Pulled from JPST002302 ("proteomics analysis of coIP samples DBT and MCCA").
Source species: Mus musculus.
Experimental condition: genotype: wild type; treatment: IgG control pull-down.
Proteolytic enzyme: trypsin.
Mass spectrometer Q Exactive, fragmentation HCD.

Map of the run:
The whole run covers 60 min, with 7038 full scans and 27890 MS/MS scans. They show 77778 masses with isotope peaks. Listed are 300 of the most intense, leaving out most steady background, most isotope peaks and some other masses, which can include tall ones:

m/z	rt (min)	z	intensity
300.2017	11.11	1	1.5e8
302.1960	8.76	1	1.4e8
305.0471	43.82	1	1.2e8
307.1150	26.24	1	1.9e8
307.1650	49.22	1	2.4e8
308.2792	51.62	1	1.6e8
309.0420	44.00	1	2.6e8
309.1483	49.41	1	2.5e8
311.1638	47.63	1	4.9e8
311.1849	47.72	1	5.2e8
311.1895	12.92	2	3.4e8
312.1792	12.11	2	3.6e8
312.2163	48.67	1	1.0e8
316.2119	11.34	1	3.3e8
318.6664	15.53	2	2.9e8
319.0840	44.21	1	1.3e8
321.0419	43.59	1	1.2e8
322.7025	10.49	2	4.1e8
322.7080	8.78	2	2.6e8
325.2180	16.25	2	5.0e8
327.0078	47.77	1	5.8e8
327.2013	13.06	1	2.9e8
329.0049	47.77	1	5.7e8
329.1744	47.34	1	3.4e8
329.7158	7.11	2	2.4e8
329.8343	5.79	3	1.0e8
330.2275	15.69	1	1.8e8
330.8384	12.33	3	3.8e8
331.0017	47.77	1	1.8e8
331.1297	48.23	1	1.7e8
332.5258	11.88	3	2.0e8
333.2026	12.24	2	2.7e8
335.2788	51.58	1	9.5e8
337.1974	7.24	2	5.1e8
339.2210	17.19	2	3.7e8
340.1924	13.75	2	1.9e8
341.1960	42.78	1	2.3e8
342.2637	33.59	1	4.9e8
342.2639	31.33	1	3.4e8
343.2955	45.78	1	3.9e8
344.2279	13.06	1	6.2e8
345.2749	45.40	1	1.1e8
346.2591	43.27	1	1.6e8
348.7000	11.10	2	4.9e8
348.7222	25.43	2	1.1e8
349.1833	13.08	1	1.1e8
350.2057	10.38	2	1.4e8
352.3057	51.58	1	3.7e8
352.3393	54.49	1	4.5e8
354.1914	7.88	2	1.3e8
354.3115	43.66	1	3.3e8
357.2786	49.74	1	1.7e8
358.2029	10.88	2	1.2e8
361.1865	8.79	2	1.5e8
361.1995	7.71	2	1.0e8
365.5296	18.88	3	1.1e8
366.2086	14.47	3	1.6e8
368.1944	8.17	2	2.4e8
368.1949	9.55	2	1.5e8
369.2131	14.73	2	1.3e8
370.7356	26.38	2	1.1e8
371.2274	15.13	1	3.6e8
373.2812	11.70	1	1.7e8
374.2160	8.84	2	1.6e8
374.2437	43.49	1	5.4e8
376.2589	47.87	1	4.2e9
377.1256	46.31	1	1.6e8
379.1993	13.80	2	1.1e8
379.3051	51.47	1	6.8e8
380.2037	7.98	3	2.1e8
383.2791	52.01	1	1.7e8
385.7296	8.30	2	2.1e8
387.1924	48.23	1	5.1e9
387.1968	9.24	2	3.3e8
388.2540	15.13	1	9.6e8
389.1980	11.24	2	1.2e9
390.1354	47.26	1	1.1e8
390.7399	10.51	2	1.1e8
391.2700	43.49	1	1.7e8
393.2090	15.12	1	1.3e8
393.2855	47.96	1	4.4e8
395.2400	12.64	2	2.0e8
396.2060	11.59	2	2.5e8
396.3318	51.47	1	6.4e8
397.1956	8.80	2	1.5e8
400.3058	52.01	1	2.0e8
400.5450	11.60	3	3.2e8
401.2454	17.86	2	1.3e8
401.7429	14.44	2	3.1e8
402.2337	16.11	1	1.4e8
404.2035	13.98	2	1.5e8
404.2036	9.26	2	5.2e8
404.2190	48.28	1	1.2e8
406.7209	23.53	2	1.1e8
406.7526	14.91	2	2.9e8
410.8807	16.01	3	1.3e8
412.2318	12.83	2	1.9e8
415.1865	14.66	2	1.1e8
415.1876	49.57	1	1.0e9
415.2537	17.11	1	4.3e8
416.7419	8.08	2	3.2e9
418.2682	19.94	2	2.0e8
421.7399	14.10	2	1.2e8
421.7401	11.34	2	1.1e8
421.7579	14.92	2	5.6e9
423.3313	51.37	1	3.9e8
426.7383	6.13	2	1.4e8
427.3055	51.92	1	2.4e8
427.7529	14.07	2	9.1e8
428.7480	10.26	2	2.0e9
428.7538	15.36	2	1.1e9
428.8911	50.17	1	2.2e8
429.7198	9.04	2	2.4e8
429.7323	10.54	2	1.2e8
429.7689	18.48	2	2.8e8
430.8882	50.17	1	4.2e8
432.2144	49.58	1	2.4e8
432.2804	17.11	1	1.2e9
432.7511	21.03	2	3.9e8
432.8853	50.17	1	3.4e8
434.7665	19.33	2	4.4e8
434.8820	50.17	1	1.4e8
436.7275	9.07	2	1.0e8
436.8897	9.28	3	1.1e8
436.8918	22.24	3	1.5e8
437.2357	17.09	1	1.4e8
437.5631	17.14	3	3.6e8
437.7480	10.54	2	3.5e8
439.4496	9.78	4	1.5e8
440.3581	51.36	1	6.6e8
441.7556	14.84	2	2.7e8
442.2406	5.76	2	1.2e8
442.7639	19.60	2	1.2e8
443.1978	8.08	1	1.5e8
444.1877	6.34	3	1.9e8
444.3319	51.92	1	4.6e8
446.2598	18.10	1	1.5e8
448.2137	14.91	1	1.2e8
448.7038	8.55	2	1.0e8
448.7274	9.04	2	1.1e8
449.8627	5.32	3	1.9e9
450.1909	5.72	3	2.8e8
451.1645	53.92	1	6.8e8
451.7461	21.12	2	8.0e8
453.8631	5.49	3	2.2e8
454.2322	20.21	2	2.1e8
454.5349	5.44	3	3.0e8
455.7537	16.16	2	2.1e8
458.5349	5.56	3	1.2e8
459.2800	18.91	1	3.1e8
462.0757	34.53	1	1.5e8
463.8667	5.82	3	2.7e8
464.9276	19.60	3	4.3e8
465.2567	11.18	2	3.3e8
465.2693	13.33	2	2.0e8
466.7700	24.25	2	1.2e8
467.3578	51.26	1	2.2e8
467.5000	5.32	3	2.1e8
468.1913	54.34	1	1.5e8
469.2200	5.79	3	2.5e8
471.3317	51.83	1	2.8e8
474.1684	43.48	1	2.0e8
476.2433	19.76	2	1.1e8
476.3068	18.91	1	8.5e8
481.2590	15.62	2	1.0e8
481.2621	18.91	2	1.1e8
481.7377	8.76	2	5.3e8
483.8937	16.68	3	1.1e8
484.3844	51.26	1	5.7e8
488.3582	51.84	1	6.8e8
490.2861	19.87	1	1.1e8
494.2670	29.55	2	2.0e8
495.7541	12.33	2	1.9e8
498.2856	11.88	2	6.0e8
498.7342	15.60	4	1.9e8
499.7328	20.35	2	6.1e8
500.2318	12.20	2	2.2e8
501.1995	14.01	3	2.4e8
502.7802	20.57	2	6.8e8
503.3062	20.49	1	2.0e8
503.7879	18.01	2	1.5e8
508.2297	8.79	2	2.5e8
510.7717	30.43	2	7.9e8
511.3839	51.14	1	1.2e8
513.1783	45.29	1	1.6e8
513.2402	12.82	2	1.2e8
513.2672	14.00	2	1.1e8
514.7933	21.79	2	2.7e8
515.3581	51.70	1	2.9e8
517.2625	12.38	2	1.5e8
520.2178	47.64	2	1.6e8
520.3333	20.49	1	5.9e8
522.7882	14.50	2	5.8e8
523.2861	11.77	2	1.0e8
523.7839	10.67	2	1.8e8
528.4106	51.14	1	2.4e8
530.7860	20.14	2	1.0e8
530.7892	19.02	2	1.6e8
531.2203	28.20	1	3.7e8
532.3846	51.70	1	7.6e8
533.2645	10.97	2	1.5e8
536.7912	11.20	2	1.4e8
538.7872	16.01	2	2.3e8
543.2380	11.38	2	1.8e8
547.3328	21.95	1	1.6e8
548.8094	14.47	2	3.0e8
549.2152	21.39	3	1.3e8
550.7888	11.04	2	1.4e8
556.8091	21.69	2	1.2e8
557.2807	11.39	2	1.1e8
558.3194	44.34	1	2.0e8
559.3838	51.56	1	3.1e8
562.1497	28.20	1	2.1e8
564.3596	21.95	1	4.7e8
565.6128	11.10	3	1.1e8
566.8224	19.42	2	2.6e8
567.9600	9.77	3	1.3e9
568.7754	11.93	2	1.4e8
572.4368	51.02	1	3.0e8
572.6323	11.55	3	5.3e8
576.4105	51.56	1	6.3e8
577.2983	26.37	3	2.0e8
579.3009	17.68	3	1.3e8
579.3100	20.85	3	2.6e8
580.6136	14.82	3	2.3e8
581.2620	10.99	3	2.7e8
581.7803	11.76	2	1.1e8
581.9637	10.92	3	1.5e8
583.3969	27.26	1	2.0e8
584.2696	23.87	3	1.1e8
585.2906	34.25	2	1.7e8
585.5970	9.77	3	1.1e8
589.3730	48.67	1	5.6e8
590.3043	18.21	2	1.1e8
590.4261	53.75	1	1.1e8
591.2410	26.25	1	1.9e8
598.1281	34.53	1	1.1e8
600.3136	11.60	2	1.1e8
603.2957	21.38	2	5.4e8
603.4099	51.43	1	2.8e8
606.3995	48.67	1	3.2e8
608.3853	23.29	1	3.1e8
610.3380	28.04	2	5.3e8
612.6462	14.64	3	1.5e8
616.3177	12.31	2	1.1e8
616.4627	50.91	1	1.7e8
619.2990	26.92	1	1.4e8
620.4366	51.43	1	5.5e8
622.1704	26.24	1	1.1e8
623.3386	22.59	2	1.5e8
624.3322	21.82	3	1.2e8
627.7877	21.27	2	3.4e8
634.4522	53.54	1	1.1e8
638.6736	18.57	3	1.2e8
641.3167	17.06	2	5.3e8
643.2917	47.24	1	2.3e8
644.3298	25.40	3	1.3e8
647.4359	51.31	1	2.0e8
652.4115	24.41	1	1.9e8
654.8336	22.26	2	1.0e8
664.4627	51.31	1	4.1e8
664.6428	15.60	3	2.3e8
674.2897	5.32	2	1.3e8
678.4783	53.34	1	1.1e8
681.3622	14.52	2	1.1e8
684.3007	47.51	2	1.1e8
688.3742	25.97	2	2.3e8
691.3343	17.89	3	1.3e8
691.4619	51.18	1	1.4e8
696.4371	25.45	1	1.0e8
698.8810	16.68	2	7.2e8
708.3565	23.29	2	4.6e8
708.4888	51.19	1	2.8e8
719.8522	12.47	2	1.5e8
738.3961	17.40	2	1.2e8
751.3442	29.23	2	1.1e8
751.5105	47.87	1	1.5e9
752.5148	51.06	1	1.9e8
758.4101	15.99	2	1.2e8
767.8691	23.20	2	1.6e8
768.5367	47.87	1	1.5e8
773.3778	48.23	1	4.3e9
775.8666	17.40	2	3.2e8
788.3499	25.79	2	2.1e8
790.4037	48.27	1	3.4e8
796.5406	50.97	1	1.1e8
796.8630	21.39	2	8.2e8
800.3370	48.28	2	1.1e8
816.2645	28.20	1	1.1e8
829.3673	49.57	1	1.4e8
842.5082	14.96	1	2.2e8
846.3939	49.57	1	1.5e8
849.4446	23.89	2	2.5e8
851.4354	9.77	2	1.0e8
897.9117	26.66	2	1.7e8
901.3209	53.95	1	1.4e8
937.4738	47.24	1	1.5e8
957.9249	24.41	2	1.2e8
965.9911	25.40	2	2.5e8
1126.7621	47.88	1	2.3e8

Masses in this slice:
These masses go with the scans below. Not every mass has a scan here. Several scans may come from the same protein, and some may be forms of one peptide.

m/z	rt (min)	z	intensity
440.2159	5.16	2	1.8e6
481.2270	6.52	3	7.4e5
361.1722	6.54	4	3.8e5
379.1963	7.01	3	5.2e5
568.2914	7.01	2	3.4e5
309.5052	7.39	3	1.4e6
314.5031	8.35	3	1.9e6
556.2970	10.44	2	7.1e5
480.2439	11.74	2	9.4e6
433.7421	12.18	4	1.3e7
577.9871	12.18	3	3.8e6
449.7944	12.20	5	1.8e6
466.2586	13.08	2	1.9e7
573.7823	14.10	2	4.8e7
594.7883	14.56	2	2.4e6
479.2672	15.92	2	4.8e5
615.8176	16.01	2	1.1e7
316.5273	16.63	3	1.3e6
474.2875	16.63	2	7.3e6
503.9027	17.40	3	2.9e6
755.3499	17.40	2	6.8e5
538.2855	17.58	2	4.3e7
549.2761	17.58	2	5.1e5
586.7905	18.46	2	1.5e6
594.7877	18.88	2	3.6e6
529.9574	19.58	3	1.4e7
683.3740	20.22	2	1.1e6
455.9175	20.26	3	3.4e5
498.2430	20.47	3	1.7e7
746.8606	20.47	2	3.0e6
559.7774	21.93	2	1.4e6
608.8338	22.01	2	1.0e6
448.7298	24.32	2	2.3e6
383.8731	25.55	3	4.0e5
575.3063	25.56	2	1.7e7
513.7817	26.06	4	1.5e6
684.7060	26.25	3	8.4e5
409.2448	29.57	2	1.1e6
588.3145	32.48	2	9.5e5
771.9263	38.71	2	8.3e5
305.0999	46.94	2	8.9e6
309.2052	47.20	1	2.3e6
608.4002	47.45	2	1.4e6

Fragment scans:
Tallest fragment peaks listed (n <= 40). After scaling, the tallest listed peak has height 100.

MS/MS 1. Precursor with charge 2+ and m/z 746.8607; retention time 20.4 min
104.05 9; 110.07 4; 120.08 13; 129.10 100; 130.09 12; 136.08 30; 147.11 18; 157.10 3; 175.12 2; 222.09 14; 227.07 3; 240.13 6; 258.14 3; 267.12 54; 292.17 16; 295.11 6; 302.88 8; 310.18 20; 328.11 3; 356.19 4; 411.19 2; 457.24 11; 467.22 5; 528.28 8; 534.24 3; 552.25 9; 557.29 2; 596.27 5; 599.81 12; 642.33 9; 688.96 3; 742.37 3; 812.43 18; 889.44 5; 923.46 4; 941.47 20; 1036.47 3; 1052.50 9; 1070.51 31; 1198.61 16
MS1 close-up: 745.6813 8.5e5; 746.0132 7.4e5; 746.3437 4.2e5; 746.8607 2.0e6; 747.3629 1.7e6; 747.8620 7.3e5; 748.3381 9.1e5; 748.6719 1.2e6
Peptide: MYKEEGLNAFYK - almost certain, 99%
From: Solute carrier family 25 member 3 (Slc25a3, Q8VEM8)
Peak annotations:
147.11,y1
310.18,y2
457.24,y3
528.28,y4
642.33,y5
812.43,y7
941.47,y8
1070.51,y9
1198.61,y10
599.81,y10^2
295.11,b2
552.25,b4
129.10,y1-H2O
130.09,y1-NH3
292.17,y2-H2O
923.46,y8-H2O
1052.50,y9-H2O
534.24,b4-H2O
267.12,a2
240.13,internal KE-H2O
258.14,internal KE
356.19,internal GLNA
104.05,imm(M)
120.08,imm(F)
136.08,imm(Y)

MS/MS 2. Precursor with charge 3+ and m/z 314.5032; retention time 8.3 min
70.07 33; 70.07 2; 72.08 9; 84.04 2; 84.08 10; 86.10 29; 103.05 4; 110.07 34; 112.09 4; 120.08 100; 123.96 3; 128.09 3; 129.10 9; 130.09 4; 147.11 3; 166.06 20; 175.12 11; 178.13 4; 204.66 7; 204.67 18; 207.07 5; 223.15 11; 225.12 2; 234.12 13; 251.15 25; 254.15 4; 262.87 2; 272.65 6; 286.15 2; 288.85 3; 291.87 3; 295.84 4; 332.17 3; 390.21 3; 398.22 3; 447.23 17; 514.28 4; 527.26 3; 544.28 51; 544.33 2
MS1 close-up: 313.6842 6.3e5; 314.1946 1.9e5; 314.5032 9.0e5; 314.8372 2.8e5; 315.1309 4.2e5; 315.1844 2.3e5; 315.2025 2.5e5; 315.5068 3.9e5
Peptide: FLHPGSQR - highly likely, 95%
From: Glutathione S-transferase A2 (Gsta2, P10648)
Peak annotations:
175.12,y1
390.21,y3
447.23,y4
544.28,y5
272.65,y5^2
398.22,b3
286.15,y2-NH3
527.26,y5-NH3
332.17,y6-H2O^2
223.15,internal LH-CO
251.15,internal LH
70.07,imm(P)
84.04,imm(Q-NH3)
86.10,imm(L/I)
110.07,imm(H)
112.09,imm(R-NH3)
120.08,imm(F)

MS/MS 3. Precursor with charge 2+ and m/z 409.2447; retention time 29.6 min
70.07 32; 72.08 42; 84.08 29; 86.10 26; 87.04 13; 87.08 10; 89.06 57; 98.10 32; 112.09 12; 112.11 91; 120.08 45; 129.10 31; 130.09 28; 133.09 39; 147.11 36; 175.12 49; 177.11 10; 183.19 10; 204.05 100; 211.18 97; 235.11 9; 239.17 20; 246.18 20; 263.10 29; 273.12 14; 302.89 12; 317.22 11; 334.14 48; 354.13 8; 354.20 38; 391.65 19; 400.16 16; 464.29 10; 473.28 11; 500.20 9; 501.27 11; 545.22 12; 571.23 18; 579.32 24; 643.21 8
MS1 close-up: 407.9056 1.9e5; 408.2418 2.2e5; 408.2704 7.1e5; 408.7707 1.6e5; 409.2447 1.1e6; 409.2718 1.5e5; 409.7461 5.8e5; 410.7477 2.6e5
Peptide: [+26.0157]-VIDFAVK - highly likely, 90%
From: Electron transfer flavoprotein subunit beta (Etfb, Q9DCW4)
Peak annotations:
147.11,y1
246.18,y2
317.22,y3
464.29,y4
579.32,y5
239.17,b2
354.20,b3
501.27,b4
129.10,y1-H2O
130.09,y1-NH3
98.10,a1
211.18,a2
473.28,a4
334.14,internal DFA
72.08,imm(V)
84.08,imm(K-NH3)
86.10,imm(L/I)
120.08,imm(F)

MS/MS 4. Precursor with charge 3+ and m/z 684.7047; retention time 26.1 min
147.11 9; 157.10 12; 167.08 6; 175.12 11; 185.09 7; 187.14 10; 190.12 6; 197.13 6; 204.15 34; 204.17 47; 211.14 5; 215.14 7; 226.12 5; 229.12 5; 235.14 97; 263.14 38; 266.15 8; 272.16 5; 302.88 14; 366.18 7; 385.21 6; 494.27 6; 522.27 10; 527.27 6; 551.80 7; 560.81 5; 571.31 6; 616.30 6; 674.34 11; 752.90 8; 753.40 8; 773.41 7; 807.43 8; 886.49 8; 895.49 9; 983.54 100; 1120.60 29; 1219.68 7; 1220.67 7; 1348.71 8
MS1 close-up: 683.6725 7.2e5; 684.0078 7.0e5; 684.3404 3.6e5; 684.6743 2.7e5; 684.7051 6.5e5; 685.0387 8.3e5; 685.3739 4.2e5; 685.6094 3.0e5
Peptide: YVATLGVEVHPLVFHTNR - almost certain, 99%
From: GTP-binding nuclear protein Ran (Ran, P62827)
Peak annotations:
175.12,y1
527.27,y4
674.34,y5
773.41,y6
886.49,y7
983.54,y8
1120.60,y9
560.81,y9^2
1219.68,y10
1348.71,y11
752.90,y13^2
895.49,y16^2
263.14,b2
551.80,y9-H2O^2
235.14,a2
157.10,internal GV
187.14,internal TL-CO
197.13,internal TL-H2O
211.14,internal PL
215.14,internal TL
229.12,internal VE
272.16,internal VAT
366.18,internal EVH
385.21,internal GVEV
753.40,y13^2 isotope

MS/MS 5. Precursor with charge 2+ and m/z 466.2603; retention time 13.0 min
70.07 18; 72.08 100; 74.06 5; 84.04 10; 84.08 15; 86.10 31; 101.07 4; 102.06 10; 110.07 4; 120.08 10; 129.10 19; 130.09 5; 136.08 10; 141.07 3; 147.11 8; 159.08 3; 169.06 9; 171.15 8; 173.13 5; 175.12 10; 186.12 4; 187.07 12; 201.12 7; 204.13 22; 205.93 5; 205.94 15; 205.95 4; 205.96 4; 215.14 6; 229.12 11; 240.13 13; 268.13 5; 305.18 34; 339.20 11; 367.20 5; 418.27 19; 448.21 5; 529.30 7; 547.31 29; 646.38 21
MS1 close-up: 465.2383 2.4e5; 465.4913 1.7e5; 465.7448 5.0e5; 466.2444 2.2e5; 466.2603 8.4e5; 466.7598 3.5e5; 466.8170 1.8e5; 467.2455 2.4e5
Peptide: EGVVEITGK - almost certain, 99%
From: Heat shock protein beta-1 (Hspb1, P14602)
Peak annotations:
147.11,y1
204.13,y2
305.18,y3
418.27,y4
547.31,y5
646.38,y6
187.07,b2
129.10,y1-H2O
130.09,y1-NH3
186.12,y2-H2O
201.12,y4-NH3^2
529.30,y5-H2O
169.06,b2-H2O
268.13,b3-H2O
367.20,b4-H2O
102.06,a1
159.08,a2
215.14,internal IT
229.12,internal VE
72.08,imm(V)
74.06,imm(T)
84.04,imm(E-H2O)
84.08,imm(K-NH3)
86.10,imm(L/I)

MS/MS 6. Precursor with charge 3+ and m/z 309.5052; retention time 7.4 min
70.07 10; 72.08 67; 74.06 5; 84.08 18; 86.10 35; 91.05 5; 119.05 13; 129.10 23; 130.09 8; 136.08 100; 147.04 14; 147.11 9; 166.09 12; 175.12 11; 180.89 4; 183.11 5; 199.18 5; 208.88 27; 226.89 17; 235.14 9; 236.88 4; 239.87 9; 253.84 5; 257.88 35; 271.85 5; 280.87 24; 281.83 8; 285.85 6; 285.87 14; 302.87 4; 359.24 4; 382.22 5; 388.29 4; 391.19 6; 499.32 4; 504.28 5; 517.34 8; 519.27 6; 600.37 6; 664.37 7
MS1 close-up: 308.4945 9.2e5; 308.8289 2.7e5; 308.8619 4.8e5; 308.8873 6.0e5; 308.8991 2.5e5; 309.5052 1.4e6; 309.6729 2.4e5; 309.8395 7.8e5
Peptide: YVM[+15.9949]ELKK - almost certain, 99%
From: Immunoglobulin lambda variable 3 (Iglv3, A0A0B4J1K5)
Peak annotations:
147.11,y1
74.06,y1^2
388.29,y3
517.34,y4
664.37,y5
382.22,y6^2
129.10,y1-H2O
130.09,y1-NH3
499.32,y4-H2O
600.37,y5-CH4SO
235.14,a2
72.08,imm(V)
84.08,imm(K-NH3)
86.10,imm(L/I)
136.08,imm(Y)

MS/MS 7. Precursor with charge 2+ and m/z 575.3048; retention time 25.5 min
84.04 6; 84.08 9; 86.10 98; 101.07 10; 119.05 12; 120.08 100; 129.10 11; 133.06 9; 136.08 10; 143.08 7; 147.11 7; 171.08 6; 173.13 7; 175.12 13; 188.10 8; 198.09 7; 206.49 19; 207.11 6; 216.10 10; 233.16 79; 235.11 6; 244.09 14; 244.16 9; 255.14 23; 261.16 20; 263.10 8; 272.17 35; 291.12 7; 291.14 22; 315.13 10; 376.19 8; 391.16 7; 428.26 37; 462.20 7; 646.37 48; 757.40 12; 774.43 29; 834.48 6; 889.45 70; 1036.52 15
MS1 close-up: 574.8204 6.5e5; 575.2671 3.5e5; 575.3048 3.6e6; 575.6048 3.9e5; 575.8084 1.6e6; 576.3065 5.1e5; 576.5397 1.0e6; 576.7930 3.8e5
Peptide: LFDQAFGVPR - almost certain, 99%
From: Heat shock protein beta-1 (Hspb1, P14602)
Peak annotations:
175.12,y1
272.17,y2
428.26,y4
646.37,y6
774.43,y7
889.45,y8
1036.52,y9
261.16,b2
376.19,b3
255.14,y2-NH3
757.40,y7-NH3
233.16,a2
216.10,internal DQ-CO
235.11,internal FD-CO
244.09,internal DQ
263.10,internal FD
315.13,internal DQA
391.16,internal FDQ
462.20,internal FDQA
84.04,imm(Q-NH3)
86.10,imm(L/I)
101.07,imm(Q)
120.08,imm(F)

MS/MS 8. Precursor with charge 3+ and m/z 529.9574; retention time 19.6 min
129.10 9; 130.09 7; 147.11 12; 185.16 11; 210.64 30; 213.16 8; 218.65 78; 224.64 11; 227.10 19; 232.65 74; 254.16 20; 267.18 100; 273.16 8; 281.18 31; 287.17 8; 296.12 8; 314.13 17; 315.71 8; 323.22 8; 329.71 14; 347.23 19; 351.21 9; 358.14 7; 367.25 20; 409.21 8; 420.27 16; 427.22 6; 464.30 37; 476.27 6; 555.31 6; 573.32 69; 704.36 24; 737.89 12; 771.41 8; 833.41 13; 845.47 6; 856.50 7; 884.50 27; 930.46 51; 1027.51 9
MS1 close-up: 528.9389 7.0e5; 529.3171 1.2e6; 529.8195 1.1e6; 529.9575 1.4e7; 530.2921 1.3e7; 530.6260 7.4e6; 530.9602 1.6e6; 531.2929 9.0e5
Peptide: LPRPPPPEMPESLK - almost certain, 99%
From: Solute carrier family 25 member 3 (Slc25a3, Q8VEM8)
Peak annotations:
147.11,y1
347.23,y3
476.27,y4
573.32,y5
287.17,y5^2
704.36,y6
833.41,y7
930.46,y8
1027.51,y9
737.89,y13^2
367.25,b3
464.30,b4
232.65,b4^2
281.18,b5^2
329.71,b6^2
884.50,b8
129.10,y1-H2O
130.09,y1-NH3
555.31,y5-H2O
856.50,a8
227.10,internal PE
254.16,internal PR
296.12,internal PES-H2O
314.13,internal PES
351.21,internal PRP
358.14,internal PEM
427.22,internal PESL

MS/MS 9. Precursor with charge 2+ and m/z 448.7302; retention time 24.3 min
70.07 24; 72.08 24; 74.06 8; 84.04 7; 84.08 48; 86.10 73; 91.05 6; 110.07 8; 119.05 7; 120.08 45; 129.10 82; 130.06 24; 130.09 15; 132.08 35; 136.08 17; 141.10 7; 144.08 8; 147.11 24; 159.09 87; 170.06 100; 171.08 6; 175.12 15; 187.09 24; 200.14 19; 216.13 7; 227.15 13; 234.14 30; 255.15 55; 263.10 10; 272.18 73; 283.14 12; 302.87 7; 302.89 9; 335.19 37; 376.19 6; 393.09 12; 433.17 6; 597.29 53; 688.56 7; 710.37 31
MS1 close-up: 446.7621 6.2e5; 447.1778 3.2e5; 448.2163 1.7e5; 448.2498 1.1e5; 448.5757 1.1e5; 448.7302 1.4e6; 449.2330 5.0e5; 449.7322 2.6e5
Peptide: unknown

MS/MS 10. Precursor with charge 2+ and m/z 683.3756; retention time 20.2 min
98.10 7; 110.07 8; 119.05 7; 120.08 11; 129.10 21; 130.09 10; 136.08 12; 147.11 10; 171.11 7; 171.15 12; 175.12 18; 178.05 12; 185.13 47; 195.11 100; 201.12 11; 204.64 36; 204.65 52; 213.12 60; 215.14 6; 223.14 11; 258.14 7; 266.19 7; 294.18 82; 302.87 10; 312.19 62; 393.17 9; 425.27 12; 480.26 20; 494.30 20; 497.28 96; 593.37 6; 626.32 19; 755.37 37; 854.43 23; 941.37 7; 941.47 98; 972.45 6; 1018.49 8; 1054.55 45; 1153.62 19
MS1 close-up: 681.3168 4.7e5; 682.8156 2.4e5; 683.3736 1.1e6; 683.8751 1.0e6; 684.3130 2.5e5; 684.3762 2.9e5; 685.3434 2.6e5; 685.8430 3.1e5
Peptide: [+26.0157]-VSVISVEEPPQR - highly likely, 85%
From: Electron transfer flavoprotein subunit beta (Etfb, Q9DCW4)
Peak annotations:
175.12,y1
497.28,y4
626.32,y5
755.37,y6
854.43,y7
941.47,y8
1054.55,y9
1153.62,y10
213.12,b2
312.19,b3
425.27,b4
480.26,y4-NH3
195.11,b2-H2O
294.18,b3-H2O
494.30,b5-H2O
593.37,b6-H2O
98.10,a1
185.13,a2
201.12,internal IS

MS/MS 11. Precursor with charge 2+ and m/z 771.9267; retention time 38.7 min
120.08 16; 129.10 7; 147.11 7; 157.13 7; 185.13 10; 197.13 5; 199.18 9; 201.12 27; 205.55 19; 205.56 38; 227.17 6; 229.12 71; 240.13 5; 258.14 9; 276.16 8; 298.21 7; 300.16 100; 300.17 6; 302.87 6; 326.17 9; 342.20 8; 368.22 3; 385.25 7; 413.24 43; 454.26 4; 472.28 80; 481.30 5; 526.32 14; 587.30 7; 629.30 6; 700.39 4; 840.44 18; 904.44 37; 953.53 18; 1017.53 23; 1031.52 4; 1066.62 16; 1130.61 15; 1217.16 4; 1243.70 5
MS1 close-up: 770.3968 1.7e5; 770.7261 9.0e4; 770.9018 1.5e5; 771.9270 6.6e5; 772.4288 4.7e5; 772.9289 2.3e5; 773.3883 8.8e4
Peptide: DLAILLGM[+15.9949]LDPVEK - almost certain, 99%
From: Peroxiredoxin-6 (Prdx6, O08709)
Peak annotations:
147.11,y1
276.16,y2
472.28,y4
587.30,y5
700.39,y6
904.44,y8
1017.53,y9
1130.61,y10
1243.70,y11
229.12,b2
300.16,b3
413.24,b4
526.32,b5
129.10,y1-H2O
258.14,y2-H2O
454.26,y4-H2O
840.44,y8-CH4SO
953.53,y9-CH4SO
1066.62,y10-CH4SO
201.12,a2
385.25,a4
157.13,internal LA-CO
185.13,internal LA
197.13,internal PV
199.18,internal IL-CO
227.17,internal IL
298.21,internal LAI
326.17,internal LDP

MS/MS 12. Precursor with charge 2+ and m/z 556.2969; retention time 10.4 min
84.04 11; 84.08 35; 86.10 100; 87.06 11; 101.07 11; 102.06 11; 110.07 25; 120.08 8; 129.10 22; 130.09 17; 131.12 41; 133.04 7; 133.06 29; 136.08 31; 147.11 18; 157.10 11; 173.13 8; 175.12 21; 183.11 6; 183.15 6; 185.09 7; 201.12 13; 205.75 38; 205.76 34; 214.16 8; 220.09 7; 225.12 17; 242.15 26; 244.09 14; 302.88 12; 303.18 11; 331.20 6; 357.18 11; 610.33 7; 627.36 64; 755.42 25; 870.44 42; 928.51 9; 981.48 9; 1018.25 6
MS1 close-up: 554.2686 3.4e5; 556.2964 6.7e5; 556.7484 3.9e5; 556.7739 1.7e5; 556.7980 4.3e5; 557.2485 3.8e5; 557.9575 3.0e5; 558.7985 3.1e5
Peptide: LQDQPNIQR - highly likely, 90%
From: Pregnancy zone protein (Pzp, Q61838)
Peak annotations:
175.12,y1
303.18,y2
627.36,y5
755.42,y6
870.44,y7
242.15,b2
357.18,b3
610.33,y5-NH3
981.48,y8-NH3
225.12,b2-NH3
214.16,a2
244.09,internal QD
84.04,imm(Q-NH3)
86.10,imm(L/I)
87.06,imm(N)
101.07,imm(Q)

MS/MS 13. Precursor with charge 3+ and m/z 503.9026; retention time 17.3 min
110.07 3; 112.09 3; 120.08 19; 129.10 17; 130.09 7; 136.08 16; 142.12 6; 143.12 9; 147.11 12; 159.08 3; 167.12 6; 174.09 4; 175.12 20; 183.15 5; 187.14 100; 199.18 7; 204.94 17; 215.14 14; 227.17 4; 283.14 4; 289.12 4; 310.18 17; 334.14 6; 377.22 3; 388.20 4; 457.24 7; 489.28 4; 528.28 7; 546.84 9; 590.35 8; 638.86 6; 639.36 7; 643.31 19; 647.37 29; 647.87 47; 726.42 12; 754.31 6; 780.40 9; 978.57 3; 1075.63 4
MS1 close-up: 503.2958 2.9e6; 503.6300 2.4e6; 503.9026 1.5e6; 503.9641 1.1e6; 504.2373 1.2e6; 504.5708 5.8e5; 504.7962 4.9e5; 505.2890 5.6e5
Relative to scan 1, this peptide measures about 16.98 Da heavier. Shared peaks include scan 1's y1, y2, y3 and y4.
Peptide: M[+15.9949]YKEEGLN[+0.9840]AFYK - almost certain, 99%
From: Solute carrier family 25 member 3 (Slc25a3, Q8VEM8)
Peak annotations:
147.11,y1
310.18,y2
457.24,y3
528.28,y4
643.31,y5
754.31,b6
129.10,y1-H2O
130.09,y1-NH3
334.14,internal N[+0.9840]AF
120.08,imm(F)
136.08,imm(Y)

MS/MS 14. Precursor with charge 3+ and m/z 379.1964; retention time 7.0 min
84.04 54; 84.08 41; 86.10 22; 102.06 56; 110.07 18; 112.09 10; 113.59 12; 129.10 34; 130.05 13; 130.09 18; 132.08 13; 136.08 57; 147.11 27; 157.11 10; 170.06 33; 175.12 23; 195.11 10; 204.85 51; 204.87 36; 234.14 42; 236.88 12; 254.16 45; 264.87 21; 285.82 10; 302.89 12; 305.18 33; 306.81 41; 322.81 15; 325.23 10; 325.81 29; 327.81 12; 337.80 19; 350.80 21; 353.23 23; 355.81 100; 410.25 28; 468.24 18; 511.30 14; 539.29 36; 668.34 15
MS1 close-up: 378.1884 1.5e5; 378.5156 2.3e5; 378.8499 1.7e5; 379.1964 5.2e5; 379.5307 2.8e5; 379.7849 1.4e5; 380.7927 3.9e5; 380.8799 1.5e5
Peptide: RPVGEEYASK - almost certain, 99%
From: Haloacid dehalogenase-like hydrolase domain-containing protein 3 (Hdhd3, Q9CYW4)
Peak annotations:
147.11,y1
234.14,y2
305.18,y3
468.24,y4
254.16,b2
353.23,b3
410.25,b4
539.29,b5
668.34,b6
129.10,y1-H2O
130.09,y1-NH3
325.23,a3
511.30,a5
84.04,imm(E-H2O)
84.08,imm(K-NH3)
102.06,imm(E)
112.09,imm(R-NH3)
136.08,imm(Y)

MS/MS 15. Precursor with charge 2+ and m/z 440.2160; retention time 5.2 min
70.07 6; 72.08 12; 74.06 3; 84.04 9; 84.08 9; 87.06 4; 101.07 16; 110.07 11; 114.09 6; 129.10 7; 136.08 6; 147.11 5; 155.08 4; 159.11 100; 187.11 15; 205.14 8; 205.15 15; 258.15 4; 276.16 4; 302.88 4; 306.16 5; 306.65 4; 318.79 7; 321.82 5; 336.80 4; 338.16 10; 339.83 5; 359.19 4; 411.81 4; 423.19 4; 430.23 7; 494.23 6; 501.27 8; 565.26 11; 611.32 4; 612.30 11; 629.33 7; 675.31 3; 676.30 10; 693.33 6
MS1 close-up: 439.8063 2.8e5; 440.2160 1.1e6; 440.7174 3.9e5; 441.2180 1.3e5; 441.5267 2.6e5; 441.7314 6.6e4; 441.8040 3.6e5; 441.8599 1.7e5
Peptide: SVQAAM[+15.9949]EK - almost certain, 99%
From: Delta(3,5)-Delta(2,4)-dienoyl-CoA isomerase, mitochondrial (Ech1, O35459)
Peak annotations:
147.11,y1
276.16,y2
423.19,y3
494.23,y4
565.26,y5
693.33,y6
187.11,b2
129.10,y1-H2O
258.15,y2-H2O
359.19,y3-CH4SO
430.23,y4-CH4SO
501.27,y5-CH4SO
629.33,y6-CH4SO
675.31,y6-H2O
676.30,y6-NH3
338.16,y6-H2O^2
159.11,a2
72.08,imm(V)
84.04,imm(E-H2O)
84.08,imm(K-NH3)
101.07,imm(Q)

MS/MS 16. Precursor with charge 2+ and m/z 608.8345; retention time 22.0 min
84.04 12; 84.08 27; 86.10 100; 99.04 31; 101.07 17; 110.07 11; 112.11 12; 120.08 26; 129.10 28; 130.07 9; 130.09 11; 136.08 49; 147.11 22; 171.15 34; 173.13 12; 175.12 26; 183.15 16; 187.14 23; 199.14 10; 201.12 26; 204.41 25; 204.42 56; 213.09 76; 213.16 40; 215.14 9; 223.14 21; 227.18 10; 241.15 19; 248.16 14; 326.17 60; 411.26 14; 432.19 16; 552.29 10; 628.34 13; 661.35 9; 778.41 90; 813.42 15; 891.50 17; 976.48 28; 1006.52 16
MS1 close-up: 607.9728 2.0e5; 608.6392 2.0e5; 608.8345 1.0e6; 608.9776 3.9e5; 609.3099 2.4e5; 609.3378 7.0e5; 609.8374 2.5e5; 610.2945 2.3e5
Peptide: LPDLPGNYVTK - almost certain, 99%
From: Pregnancy zone protein (Pzp, Q61838)
Peak annotations:
147.11,y1
248.16,y2
778.41,y7
891.50,y8
1006.52,y9
552.29,y10^2
326.17,b3
129.10,y1-H2O
130.09,y1-NH3
183.15,a2
432.19,internal PGNY
84.08,imm(K-NH3)
86.10,imm(L/I)
136.08,imm(Y)

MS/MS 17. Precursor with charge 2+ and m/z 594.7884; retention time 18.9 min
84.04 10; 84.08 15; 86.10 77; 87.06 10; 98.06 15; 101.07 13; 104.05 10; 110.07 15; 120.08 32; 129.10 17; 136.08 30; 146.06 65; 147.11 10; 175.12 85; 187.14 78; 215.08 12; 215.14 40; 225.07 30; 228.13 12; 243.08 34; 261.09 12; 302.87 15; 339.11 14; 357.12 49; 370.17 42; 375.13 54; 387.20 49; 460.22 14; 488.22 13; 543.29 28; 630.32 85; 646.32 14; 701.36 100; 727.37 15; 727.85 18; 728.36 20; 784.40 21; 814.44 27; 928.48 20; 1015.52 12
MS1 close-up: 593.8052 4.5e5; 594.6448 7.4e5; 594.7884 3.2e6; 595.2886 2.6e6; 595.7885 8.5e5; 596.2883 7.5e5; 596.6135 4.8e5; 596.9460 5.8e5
Peptide: [+26.0157]-M[+15.9949]SNLASGVPDR - highly likely, 90%
From: Ig kappa chain V-II region 2S1.3 (P01629)
Peak annotations:
175.12,y1
387.20,y3
543.29,y5
630.32,y6
701.36,y7
814.44,y8
928.48,y9
1015.52,y10
261.09,b2
375.13,b3
488.22,b4
370.17,y3-NH3
243.08,b2-H2O
357.12,b3-H2O
146.06,a1
460.22,a4
228.13,internal NL
86.10,imm(L/I)
87.06,imm(N)
104.05,imm(M)

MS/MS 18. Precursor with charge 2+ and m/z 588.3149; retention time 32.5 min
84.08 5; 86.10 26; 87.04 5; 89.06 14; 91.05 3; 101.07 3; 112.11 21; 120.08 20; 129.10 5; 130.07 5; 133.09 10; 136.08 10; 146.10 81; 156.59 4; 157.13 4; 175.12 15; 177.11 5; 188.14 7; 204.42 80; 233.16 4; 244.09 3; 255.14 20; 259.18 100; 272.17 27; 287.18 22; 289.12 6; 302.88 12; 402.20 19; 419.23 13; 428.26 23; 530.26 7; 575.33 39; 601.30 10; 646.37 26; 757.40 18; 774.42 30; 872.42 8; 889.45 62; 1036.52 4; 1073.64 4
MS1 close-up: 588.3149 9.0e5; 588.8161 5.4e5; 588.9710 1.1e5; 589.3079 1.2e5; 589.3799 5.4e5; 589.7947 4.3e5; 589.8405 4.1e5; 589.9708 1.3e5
Compared with scan 7, this peptide measures about 26.02 Da heavier. The peaks in common include that scan's y1, y2, y4, y6, y7, y8 and y9. Moved by the same mass: that scan's b2 to 287.18, b3 to 402.20.
Peptide: [+26.0157]-LFDQAFGVPR - highly likely, 85%
From: Heat shock protein beta-1 (Hspb1, P14602)
Peak annotations:
175.12,y1
272.17,y2
428.26,y4
575.33,y5
646.37,y6
774.42,y7
889.45,y8
1036.52,y9
287.18,b2
402.20,b3
530.26,b4
601.30,b5
255.14,y2-NH3
757.40,y7-NH3
872.42,y8-NH3
112.11,a1
259.18,a2
244.09,internal DQ
86.10,imm(L/I)
101.07,imm(Q)
120.08,imm(F)

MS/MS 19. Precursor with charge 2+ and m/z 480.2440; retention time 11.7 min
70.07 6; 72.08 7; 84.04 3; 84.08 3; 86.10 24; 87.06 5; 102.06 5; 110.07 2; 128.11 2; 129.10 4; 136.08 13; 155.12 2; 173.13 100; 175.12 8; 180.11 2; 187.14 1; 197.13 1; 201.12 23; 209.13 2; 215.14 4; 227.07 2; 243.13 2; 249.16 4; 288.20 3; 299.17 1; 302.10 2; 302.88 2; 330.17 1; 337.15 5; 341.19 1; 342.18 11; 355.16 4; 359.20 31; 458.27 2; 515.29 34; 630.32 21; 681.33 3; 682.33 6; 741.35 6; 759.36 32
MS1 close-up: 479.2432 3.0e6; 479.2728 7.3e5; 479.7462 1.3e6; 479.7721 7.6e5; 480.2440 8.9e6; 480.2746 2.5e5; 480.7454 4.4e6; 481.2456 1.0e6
Peptide: SLEDGVPSR - almost certain, 99%
From: Immunoglobulin kappa chain variable 12-38 (Igkv12-38, A0A0G2JEI7)
Peak annotations:
175.12,y1
359.20,y3
458.27,y4
515.29,y5
630.32,y6
759.36,y7
201.12,b2
330.17,b3
341.19,y3-H2O
342.18,y3-NH3
741.35,y7-H2O
173.13,a2
197.13,internal VP
215.14,internal LE-CO
243.13,internal LE
302.10,internal EDG
70.07,imm(P)
72.08,imm(V)
84.04,imm(E-H2O)
86.10,imm(L/I)
102.06,imm(E)

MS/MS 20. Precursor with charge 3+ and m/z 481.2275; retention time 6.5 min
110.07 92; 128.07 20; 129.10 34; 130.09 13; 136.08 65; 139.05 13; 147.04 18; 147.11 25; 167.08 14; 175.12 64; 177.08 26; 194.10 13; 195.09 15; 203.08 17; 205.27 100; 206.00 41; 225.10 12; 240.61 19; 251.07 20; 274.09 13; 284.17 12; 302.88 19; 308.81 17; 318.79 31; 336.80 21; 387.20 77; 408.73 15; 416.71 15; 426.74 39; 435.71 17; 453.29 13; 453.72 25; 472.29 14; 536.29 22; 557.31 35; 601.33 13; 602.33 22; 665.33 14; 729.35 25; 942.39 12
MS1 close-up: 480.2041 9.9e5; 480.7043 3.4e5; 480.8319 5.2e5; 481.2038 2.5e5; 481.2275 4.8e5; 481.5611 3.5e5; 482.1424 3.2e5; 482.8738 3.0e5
Peptide: KDGSHSTGDGIPDR - highly likely, 90%
From: Immunoglobulin lambda variable 3 (Iglv3, A0A0B4J1K5)
Peak annotations:
175.12,y1
387.20,y3
194.10,y3^2
557.31,y5
729.35,y7
942.39,b10
110.07,imm(H)

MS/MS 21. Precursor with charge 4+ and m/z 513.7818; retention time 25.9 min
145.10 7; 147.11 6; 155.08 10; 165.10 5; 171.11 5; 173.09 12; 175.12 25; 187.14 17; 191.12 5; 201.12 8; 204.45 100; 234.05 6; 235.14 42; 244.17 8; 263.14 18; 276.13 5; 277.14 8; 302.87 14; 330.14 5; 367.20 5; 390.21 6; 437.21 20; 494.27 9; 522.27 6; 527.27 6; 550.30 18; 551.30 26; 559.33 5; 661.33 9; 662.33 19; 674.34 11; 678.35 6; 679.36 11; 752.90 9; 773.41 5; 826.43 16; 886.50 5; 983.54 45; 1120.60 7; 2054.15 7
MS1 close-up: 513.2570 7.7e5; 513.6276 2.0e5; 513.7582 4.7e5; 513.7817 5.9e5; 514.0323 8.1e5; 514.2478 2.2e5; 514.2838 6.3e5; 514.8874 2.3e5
The same neutral mass as scan 4, in a different charge state and at about the same time. Recurring here: that scan's y1, y4, y5, y6, y7, y8, y9 and y13^2.
Peptide: YVATLGVEVHPLVFHTNR - almost certain, 99%
From: GTP-binding nuclear protein Ran (Ran, P62827)
Peak annotations:
175.12,y1
390.21,y3
527.27,y4
674.34,y5
773.41,y6
886.50,y7
983.54,y8
1120.60,y9
752.90,y13^2
263.14,b2
235.14,a2

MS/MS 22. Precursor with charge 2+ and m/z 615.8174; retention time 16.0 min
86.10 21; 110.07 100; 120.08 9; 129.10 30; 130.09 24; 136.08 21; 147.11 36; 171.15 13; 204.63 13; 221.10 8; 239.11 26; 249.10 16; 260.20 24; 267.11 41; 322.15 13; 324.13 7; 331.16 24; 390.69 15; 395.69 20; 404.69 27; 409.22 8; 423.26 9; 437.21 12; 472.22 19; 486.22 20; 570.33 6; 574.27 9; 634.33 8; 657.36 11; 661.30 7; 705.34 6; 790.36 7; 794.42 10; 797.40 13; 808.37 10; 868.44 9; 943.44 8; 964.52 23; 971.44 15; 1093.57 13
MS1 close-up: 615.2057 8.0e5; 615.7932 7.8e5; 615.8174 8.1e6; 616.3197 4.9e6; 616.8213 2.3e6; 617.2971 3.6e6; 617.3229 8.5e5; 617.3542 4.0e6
Peptide: unknown

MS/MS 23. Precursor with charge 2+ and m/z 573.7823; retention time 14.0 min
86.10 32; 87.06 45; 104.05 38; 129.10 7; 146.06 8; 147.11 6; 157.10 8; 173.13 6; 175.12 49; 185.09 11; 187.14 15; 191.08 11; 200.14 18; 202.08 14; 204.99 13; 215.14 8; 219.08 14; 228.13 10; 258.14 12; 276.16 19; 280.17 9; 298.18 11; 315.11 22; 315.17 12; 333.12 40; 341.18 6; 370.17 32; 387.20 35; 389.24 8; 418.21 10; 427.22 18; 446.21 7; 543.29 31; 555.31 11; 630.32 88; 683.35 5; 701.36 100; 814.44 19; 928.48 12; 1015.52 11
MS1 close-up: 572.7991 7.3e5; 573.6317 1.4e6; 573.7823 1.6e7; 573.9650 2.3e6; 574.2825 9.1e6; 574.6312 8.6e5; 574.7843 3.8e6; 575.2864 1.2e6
Against scan 17, the neutral mass is about 42.01 Da lighter. Shared peaks include that scan's y1, y3, y5, y6, y7, y8, y9 and y10. Moved by the same mass: scan 17's b2 to 219.08, b3 to 333.12, b4 to 446.21.
Peptide: MSNLASGVPDR - almost certain, 99%
From: Ig kappa chain V-II region 2S1.3 (P01629)
Peak annotations:
175.12,y1
387.20,y3
543.29,y5
630.32,y6
701.36,y7
814.44,y8
928.48,y9
1015.52,y10
219.08,b2
333.12,b3
446.21,b4
370.17,y3-NH3
683.35,y7-H2O
315.11,b3-H2O
191.08,a2
418.21,a4
129.10,internal GV-CO
157.10,internal GV
200.14,internal NL-CO
202.08,internal SN
228.13,internal NL
315.17,internal SNL
341.18,internal SGVP
86.10,imm(L/I)
87.06,imm(N)
104.05,imm(M)

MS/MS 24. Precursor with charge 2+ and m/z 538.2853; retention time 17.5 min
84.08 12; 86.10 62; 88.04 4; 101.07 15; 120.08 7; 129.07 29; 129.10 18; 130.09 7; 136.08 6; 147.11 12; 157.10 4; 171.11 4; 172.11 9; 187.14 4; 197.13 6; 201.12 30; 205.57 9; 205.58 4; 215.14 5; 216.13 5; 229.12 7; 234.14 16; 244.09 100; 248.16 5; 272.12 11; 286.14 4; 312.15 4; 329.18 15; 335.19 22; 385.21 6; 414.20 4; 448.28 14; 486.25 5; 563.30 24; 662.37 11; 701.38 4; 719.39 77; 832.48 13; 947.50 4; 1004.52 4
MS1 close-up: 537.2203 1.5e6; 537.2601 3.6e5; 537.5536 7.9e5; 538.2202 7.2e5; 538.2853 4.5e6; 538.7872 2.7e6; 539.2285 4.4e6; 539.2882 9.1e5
Peptide: AGDLGVDLTSK - almost certain, 99%
From: Electron transfer flavoprotein subunit beta (Etfb, Q9DCW4)
Peak annotations:
147.11,y1
234.14,y2
335.19,y3
448.28,y4
563.30,y5
662.37,y6
719.39,y7
832.48,y8
947.50,y9
1004.52,y10
129.07,b2
244.09,b3
414.20,b5
129.10,y1-H2O
130.09,y1-NH3
216.13,y2-H2O
701.38,y7-H2O
101.07,a2
157.10,internal GV
171.11,internal LG
187.14,internal LT-CO
197.13,internal LT-H2O
201.12,internal DL-CO
215.14,internal LT
229.12,internal DL
272.12,internal GVD
286.14,internal GDL
385.21,internal DLGV
84.08,imm(K-NH3)
86.10,imm(L/I)
88.04,imm(D)

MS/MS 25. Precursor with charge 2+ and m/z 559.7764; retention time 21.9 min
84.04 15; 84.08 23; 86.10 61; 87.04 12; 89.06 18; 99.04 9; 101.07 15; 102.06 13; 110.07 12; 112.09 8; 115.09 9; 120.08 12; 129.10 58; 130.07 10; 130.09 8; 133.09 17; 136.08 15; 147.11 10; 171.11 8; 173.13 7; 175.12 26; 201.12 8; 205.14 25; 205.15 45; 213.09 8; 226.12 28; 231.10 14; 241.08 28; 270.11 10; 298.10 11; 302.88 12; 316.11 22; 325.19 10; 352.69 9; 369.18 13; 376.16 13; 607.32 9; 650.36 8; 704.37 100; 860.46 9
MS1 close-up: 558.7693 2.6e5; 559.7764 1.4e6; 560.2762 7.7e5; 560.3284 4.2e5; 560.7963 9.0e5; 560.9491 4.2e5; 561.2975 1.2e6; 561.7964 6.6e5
Peptide: EEGVPTLW[+31.9898]R - highly likely, 90%
From: Mitochondrial 2-oxoglutarate/malate carrier protein (Slc25a11, Q9CR62)
Peak annotations:
175.12,y1
607.32,y4
704.37,y5
352.69,y5^2
860.46,y7
316.11,b3
376.16,y2-NH3
241.08,b2-H2O
298.10,b3-H2O
102.06,a1
231.10,a2
84.04,imm(E-H2O)
86.10,imm(L/I)
112.09,imm(R-NH3)

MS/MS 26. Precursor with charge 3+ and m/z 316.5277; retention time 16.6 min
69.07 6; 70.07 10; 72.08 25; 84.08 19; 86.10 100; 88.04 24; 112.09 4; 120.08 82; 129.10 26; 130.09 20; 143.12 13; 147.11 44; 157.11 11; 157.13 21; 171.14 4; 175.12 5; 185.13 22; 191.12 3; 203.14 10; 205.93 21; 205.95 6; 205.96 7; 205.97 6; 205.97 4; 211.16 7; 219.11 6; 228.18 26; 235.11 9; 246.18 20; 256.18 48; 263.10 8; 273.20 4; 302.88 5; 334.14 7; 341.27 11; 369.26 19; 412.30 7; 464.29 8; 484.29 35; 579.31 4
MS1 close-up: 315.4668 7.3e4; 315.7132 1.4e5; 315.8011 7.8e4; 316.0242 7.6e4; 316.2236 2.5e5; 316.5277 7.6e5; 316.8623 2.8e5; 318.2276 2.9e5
Relative to scan 3, this peptide measures about 130.09 Da heavier. Shared peaks include scan 3's y1, y2, y4 and y5. Moved by the same mass: scan 3's b2 to 369.26 (b3 here), b3 to 484.29 (b4 here).
Peptide: RVIDFAVK - almost certain, 99%
From: Electron transfer flavoprotein subunit beta (Etfb, Q9DCW4)
Peak annotations:
147.11,y1
246.18,y2
464.29,y4
579.31,y5
256.18,b2
369.26,b3
484.29,b4
129.10,y1-H2O
130.09,y1-NH3
120.08,b2-NH3^2
228.18,a2
341.27,a3
191.12,internal FA-CO
219.11,internal FA
235.11,internal DF-CO
263.10,internal DF
334.14,internal DFA
72.08,imm(V)
84.08,imm(K-NH3)
86.10,imm(L/I)
88.04,imm(D)
112.09,imm(R-NH3)

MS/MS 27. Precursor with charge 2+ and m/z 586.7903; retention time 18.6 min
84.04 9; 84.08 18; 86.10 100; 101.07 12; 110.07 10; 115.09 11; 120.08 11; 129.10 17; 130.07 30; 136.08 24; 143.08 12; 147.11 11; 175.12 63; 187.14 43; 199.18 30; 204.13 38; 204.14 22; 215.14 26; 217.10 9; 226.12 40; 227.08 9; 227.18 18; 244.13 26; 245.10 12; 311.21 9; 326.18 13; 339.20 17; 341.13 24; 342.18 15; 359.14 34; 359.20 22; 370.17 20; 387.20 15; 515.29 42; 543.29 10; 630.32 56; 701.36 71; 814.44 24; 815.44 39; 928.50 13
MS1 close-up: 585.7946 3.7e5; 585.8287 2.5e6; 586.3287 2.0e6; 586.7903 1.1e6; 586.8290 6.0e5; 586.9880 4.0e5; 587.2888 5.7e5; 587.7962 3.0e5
Compared with scan 17, this peptide measures about 16.00 Da lighter. Recurring here: scan 17's y1, y3, y5, y6, y7 and y8. Moved by the same mass: that scan's b2 to 245.10, b3 to 359.14.
Peptide: [+26.0157]-MSNLASGVPDR - more likely than not, 80%
From: Ig kappa chain V-II region 2S1.3 (P01629), if the peptide is right
Peak annotations:
175.12,y1
387.20,y3
543.29,y5
630.32,y6
701.36,y7
814.44,y8
245.10,b2
359.14,b3
370.17,y3-NH3
342.18,y7-H2O^2
227.08,b2-H2O
341.13,b3-H2O
130.07,a1
217.10,a2
226.12,internal SGV-H2O
244.13,internal SGV
86.10,imm(L/I)

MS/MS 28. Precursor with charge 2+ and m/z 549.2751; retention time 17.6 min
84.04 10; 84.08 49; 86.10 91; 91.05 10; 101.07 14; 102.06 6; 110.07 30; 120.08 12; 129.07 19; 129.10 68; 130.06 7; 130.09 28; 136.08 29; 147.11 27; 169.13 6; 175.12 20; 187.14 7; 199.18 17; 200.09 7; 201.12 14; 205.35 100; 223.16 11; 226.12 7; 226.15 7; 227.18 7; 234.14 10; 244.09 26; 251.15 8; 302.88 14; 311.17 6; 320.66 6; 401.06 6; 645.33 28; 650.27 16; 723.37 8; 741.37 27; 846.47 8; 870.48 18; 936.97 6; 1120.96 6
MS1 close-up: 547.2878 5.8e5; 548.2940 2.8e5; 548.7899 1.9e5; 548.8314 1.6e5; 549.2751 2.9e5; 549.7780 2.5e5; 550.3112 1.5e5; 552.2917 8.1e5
Compared with scan 24, the neutral mass is about 21.98 Da heavier. Shared peaks include that scan's b2, b3, y1 and y2. Shifted by that mass: scan 24's y7 to 741.37.
Peptide: AGDLGVDLTSK plus a sodium ion in place of a proton (+21.982 Da), site not determined - highly likely, 90%
From: Electron transfer flavoprotein subunit beta (Etfb, Q9DCW4)
Peak annotations:
147.11,y1
234.14,y2
741.37,y7
129.07,b2
244.09,b3
650.27,b7
129.10,y1-H2O
130.09,y1-NH3
723.37,y7-H2O
101.07,a2
84.08,imm(K-NH3)
86.10,imm(L/I)

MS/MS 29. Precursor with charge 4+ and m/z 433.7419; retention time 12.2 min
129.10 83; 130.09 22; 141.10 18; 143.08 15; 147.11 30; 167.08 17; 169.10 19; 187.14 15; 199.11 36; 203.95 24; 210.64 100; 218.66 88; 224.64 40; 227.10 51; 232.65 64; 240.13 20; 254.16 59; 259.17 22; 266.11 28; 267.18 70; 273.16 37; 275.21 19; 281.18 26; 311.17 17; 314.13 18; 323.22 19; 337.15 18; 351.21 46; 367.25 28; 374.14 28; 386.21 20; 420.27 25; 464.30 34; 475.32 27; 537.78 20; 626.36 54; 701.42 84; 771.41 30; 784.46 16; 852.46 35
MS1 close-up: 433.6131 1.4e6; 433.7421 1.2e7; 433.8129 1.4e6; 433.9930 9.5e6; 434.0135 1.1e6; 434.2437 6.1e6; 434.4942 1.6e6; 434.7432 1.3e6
Compared with scan 8, the neutral mass is about 144.09 Da heavier. Shared peaks include scan 8's b3, b4, b4^2, b5^2 and y1.
Peptide: LPRPPPPEM[+15.9949]PESLKK - almost certain, 99%
From: Solute carrier family 25 member 3 (Slc25a3, Q8VEM8)
Peak annotations:
147.11,y1
275.21,y2
475.32,y4
701.42,y6
351.21,y6^2
537.78,y9^2
367.25,b3
464.30,b4
232.65,b4^2
281.18,b5^2
129.10,y1-H2O
130.09,y1-NH3
784.46,y7-CH4SO
314.13,internal PES
374.14,internal PEM[+15.9949]

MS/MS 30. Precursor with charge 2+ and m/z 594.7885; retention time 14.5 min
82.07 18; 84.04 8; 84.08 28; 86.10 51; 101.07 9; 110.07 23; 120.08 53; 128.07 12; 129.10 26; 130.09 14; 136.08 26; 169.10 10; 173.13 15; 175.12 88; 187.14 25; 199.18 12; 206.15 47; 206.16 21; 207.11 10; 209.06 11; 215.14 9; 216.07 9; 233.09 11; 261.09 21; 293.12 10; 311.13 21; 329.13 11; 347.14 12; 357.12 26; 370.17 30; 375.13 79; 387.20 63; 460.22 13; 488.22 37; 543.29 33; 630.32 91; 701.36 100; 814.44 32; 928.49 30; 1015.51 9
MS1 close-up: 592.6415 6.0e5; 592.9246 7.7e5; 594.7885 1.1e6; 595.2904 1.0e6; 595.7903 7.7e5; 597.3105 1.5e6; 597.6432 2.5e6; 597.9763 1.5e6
Same precursor as scan 17, but 4 min earlier. Recurring here: scan 17's y1, y3, y5, y6, y7, y8, y9 and y10.
Peptide: [+26.0157]-M[+15.9949]SNLASGVPDR - highly likely, 90%
From: Ig kappa chain V-II region 2S1.3 (P01629)
Peak annotations:
175.12,y1
387.20,y3
543.29,y5
630.32,y6
701.36,y7
814.44,y8
928.49,y9
1015.51,y10
261.09,b2
375.13,b3
488.22,b4
370.17,y3-NH3
311.13,b3-CH4SO
357.12,b3-H2O
233.09,a2
347.14,a3
460.22,a4
86.10,imm(L/I)

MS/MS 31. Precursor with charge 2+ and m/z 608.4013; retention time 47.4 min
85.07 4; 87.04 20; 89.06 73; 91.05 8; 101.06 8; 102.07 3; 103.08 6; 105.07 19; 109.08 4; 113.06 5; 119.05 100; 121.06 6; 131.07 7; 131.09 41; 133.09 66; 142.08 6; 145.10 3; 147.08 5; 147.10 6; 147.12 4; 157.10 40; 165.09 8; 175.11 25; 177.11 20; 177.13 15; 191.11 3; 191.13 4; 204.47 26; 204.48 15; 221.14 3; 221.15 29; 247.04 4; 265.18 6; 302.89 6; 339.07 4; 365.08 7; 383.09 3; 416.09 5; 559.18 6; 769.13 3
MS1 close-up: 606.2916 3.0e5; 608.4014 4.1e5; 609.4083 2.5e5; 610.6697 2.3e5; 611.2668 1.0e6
Peptide: none found

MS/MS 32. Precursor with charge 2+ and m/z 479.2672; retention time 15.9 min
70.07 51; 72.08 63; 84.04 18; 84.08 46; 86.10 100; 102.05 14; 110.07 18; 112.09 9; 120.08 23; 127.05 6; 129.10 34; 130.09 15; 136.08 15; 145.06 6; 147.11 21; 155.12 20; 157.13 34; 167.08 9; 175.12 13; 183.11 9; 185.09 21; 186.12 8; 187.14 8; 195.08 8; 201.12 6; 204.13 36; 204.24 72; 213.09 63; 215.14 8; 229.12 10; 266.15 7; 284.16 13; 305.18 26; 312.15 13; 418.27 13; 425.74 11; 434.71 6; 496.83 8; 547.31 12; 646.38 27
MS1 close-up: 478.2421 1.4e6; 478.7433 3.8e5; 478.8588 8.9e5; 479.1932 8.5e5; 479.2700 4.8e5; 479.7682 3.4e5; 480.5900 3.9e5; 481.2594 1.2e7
Against scan 5, this peptide measures about 26.01 Da heavier. Shared peaks include scan 5's y1, y2, y3, y4, y5 and y6. Shifted by that mass: that scan's b2 to 213.09.
Peptide: [+26.0157]-EGVVEITGK - highly likely, 85%
From: Heat shock protein beta-1 (Hspb1, P14602)
Peak annotations:
147.11,y1
204.13,y2
305.18,y3
418.27,y4
547.31,y5
646.38,y6
213.09,b2
312.15,b3
129.10,y1-H2O
130.09,y1-NH3
186.12,y2-H2O
201.12,y4-NH3^2
195.08,b2-H2O
185.09,a2
284.16,a3
187.14,internal IT-CO
215.14,internal IT
229.12,internal VE
72.08,imm(V)
84.04,imm(E-H2O)
84.08,imm(K-NH3)
86.10,imm(L/I)
102.05,imm(E)

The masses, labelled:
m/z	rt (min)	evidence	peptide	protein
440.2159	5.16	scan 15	SVQAAM[+15.9949]EK	Ech1
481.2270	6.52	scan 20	KDGSHSTGDGIPDR	Iglv3
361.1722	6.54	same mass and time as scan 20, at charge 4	KDGSHSTGDGIPDR	Iglv3
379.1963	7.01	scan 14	RPVGEEYASK	Hdhd3
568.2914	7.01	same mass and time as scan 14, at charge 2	RPVGEEYASK	Hdhd3
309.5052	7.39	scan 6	YVM[+15.9949]ELKK	Iglv3
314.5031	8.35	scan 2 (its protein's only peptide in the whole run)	FLHPGSQR	Gsta2 (rests on one peptide)
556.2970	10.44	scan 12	LQDQPNIQR	Pzp
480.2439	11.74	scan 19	SLEDGVPSR	Igkv12-38
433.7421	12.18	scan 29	LPRPPPPEM[+15.9949]PESLKK	Slc25a3
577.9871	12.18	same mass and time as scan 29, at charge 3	LPRPPPPEM[+15.9949]PESLKK	Slc25a3
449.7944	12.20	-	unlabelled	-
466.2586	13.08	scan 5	EGVVEITGK	Hspb1
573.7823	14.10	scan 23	MSNLASGVPDR	Ig kappa chain V-II region 2S1.3 (P01629)
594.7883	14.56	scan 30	[+26.0157]-M[+15.9949]SNLASGVPDR	Ig kappa chain V-II region 2S1.3 (P01629)
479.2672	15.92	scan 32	[+26.0157]-EGVVEITGK	Hspb1
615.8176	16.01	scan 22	unlabelled	-
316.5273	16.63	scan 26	RVIDFAVK	Etfb
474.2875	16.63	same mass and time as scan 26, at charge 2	RVIDFAVK	Etfb
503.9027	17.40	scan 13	M[+15.9949]YKEEGLN[+0.9840]AFYK	Slc25a3
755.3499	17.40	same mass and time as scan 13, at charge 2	M[+15.9949]YKEEGLN[+0.9840]AFYK	Slc25a3
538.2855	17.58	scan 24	AGDLGVDLTSK	Etfb
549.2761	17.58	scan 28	AGDLGVDLTSK with a sodium ion in place of a proton (+21.982 Da) (unlocalised)	Etfb
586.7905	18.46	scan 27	[+26.0157]-MSNLASGVPDR (uncertain)	Ig kappa chain V-II region 2S1.3 (P01629), if the peptide is right
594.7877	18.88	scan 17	[+26.0157]-M[+15.9949]SNLASGVPDR	Ig kappa chain V-II region 2S1.3 (P01629)
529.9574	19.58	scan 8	LPRPPPPEMPESLK	Slc25a3
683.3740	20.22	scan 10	[+26.0157]-VSVISVEEPPQR	Etfb
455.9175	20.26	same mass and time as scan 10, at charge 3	[+26.0157]-VSVISVEEPPQR	Etfb
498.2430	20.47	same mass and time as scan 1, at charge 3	MYKEEGLNAFYK	Slc25a3
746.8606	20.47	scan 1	MYKEEGLNAFYK	Slc25a3
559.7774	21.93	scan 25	EEGVPTLW[+31.9898]R	Slc25a11
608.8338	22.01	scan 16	LPDLPGNYVTK	Pzp
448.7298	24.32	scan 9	unlabelled	-
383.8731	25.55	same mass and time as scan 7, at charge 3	LFDQAFGVPR	Hspb1
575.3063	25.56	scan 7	LFDQAFGVPR	Hspb1
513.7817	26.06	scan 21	YVATLGVEVHPLVFHTNR	Ran
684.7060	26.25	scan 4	YVATLGVEVHPLVFHTNR	Ran
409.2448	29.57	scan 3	[+26.0157]-VIDFAVK	Etfb
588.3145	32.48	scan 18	[+26.0157]-LFDQAFGVPR	Hspb1
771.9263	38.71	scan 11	DLAILLGM[+15.9949]LDPVEK	Prdx6
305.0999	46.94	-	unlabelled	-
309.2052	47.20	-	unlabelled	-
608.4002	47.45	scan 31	unlabelled	-

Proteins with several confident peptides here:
- Scans 1, 8, 13 and 29: 3 peptides of Solute carrier family 25 member 3 (Slc25a3, Q8VEM8). These scans cover residues 202-213 and 337-351 of its 357 residues.
- Scans 3, 10, 24, 26 and 28: 4 peptides of Electron transfer flavoprotein subunit beta (Etfb, Q9DCW4). These scans cover residues 12-19 and 211-233 of its 255 residues.
- Scans 5, 7, 18 and 32: 2 peptides of Heat shock protein beta-1 (Hspb1, P14602). These scans cover residues 29-38 and 119-127 of its 209 residues.
- Scans 6 and 20: 2 peptides of Immunoglobulin lambda variable 3 (Iglv3, A0A0B4J1K5). These scans cover residues 65-84 of its 122 residues.
- Scans 12 and 16: 2 peptides of Pregnancy zone protein (Pzp, Q61838). These scans cover residues 1323-1333 and 1418-1426 of its 1495 residues.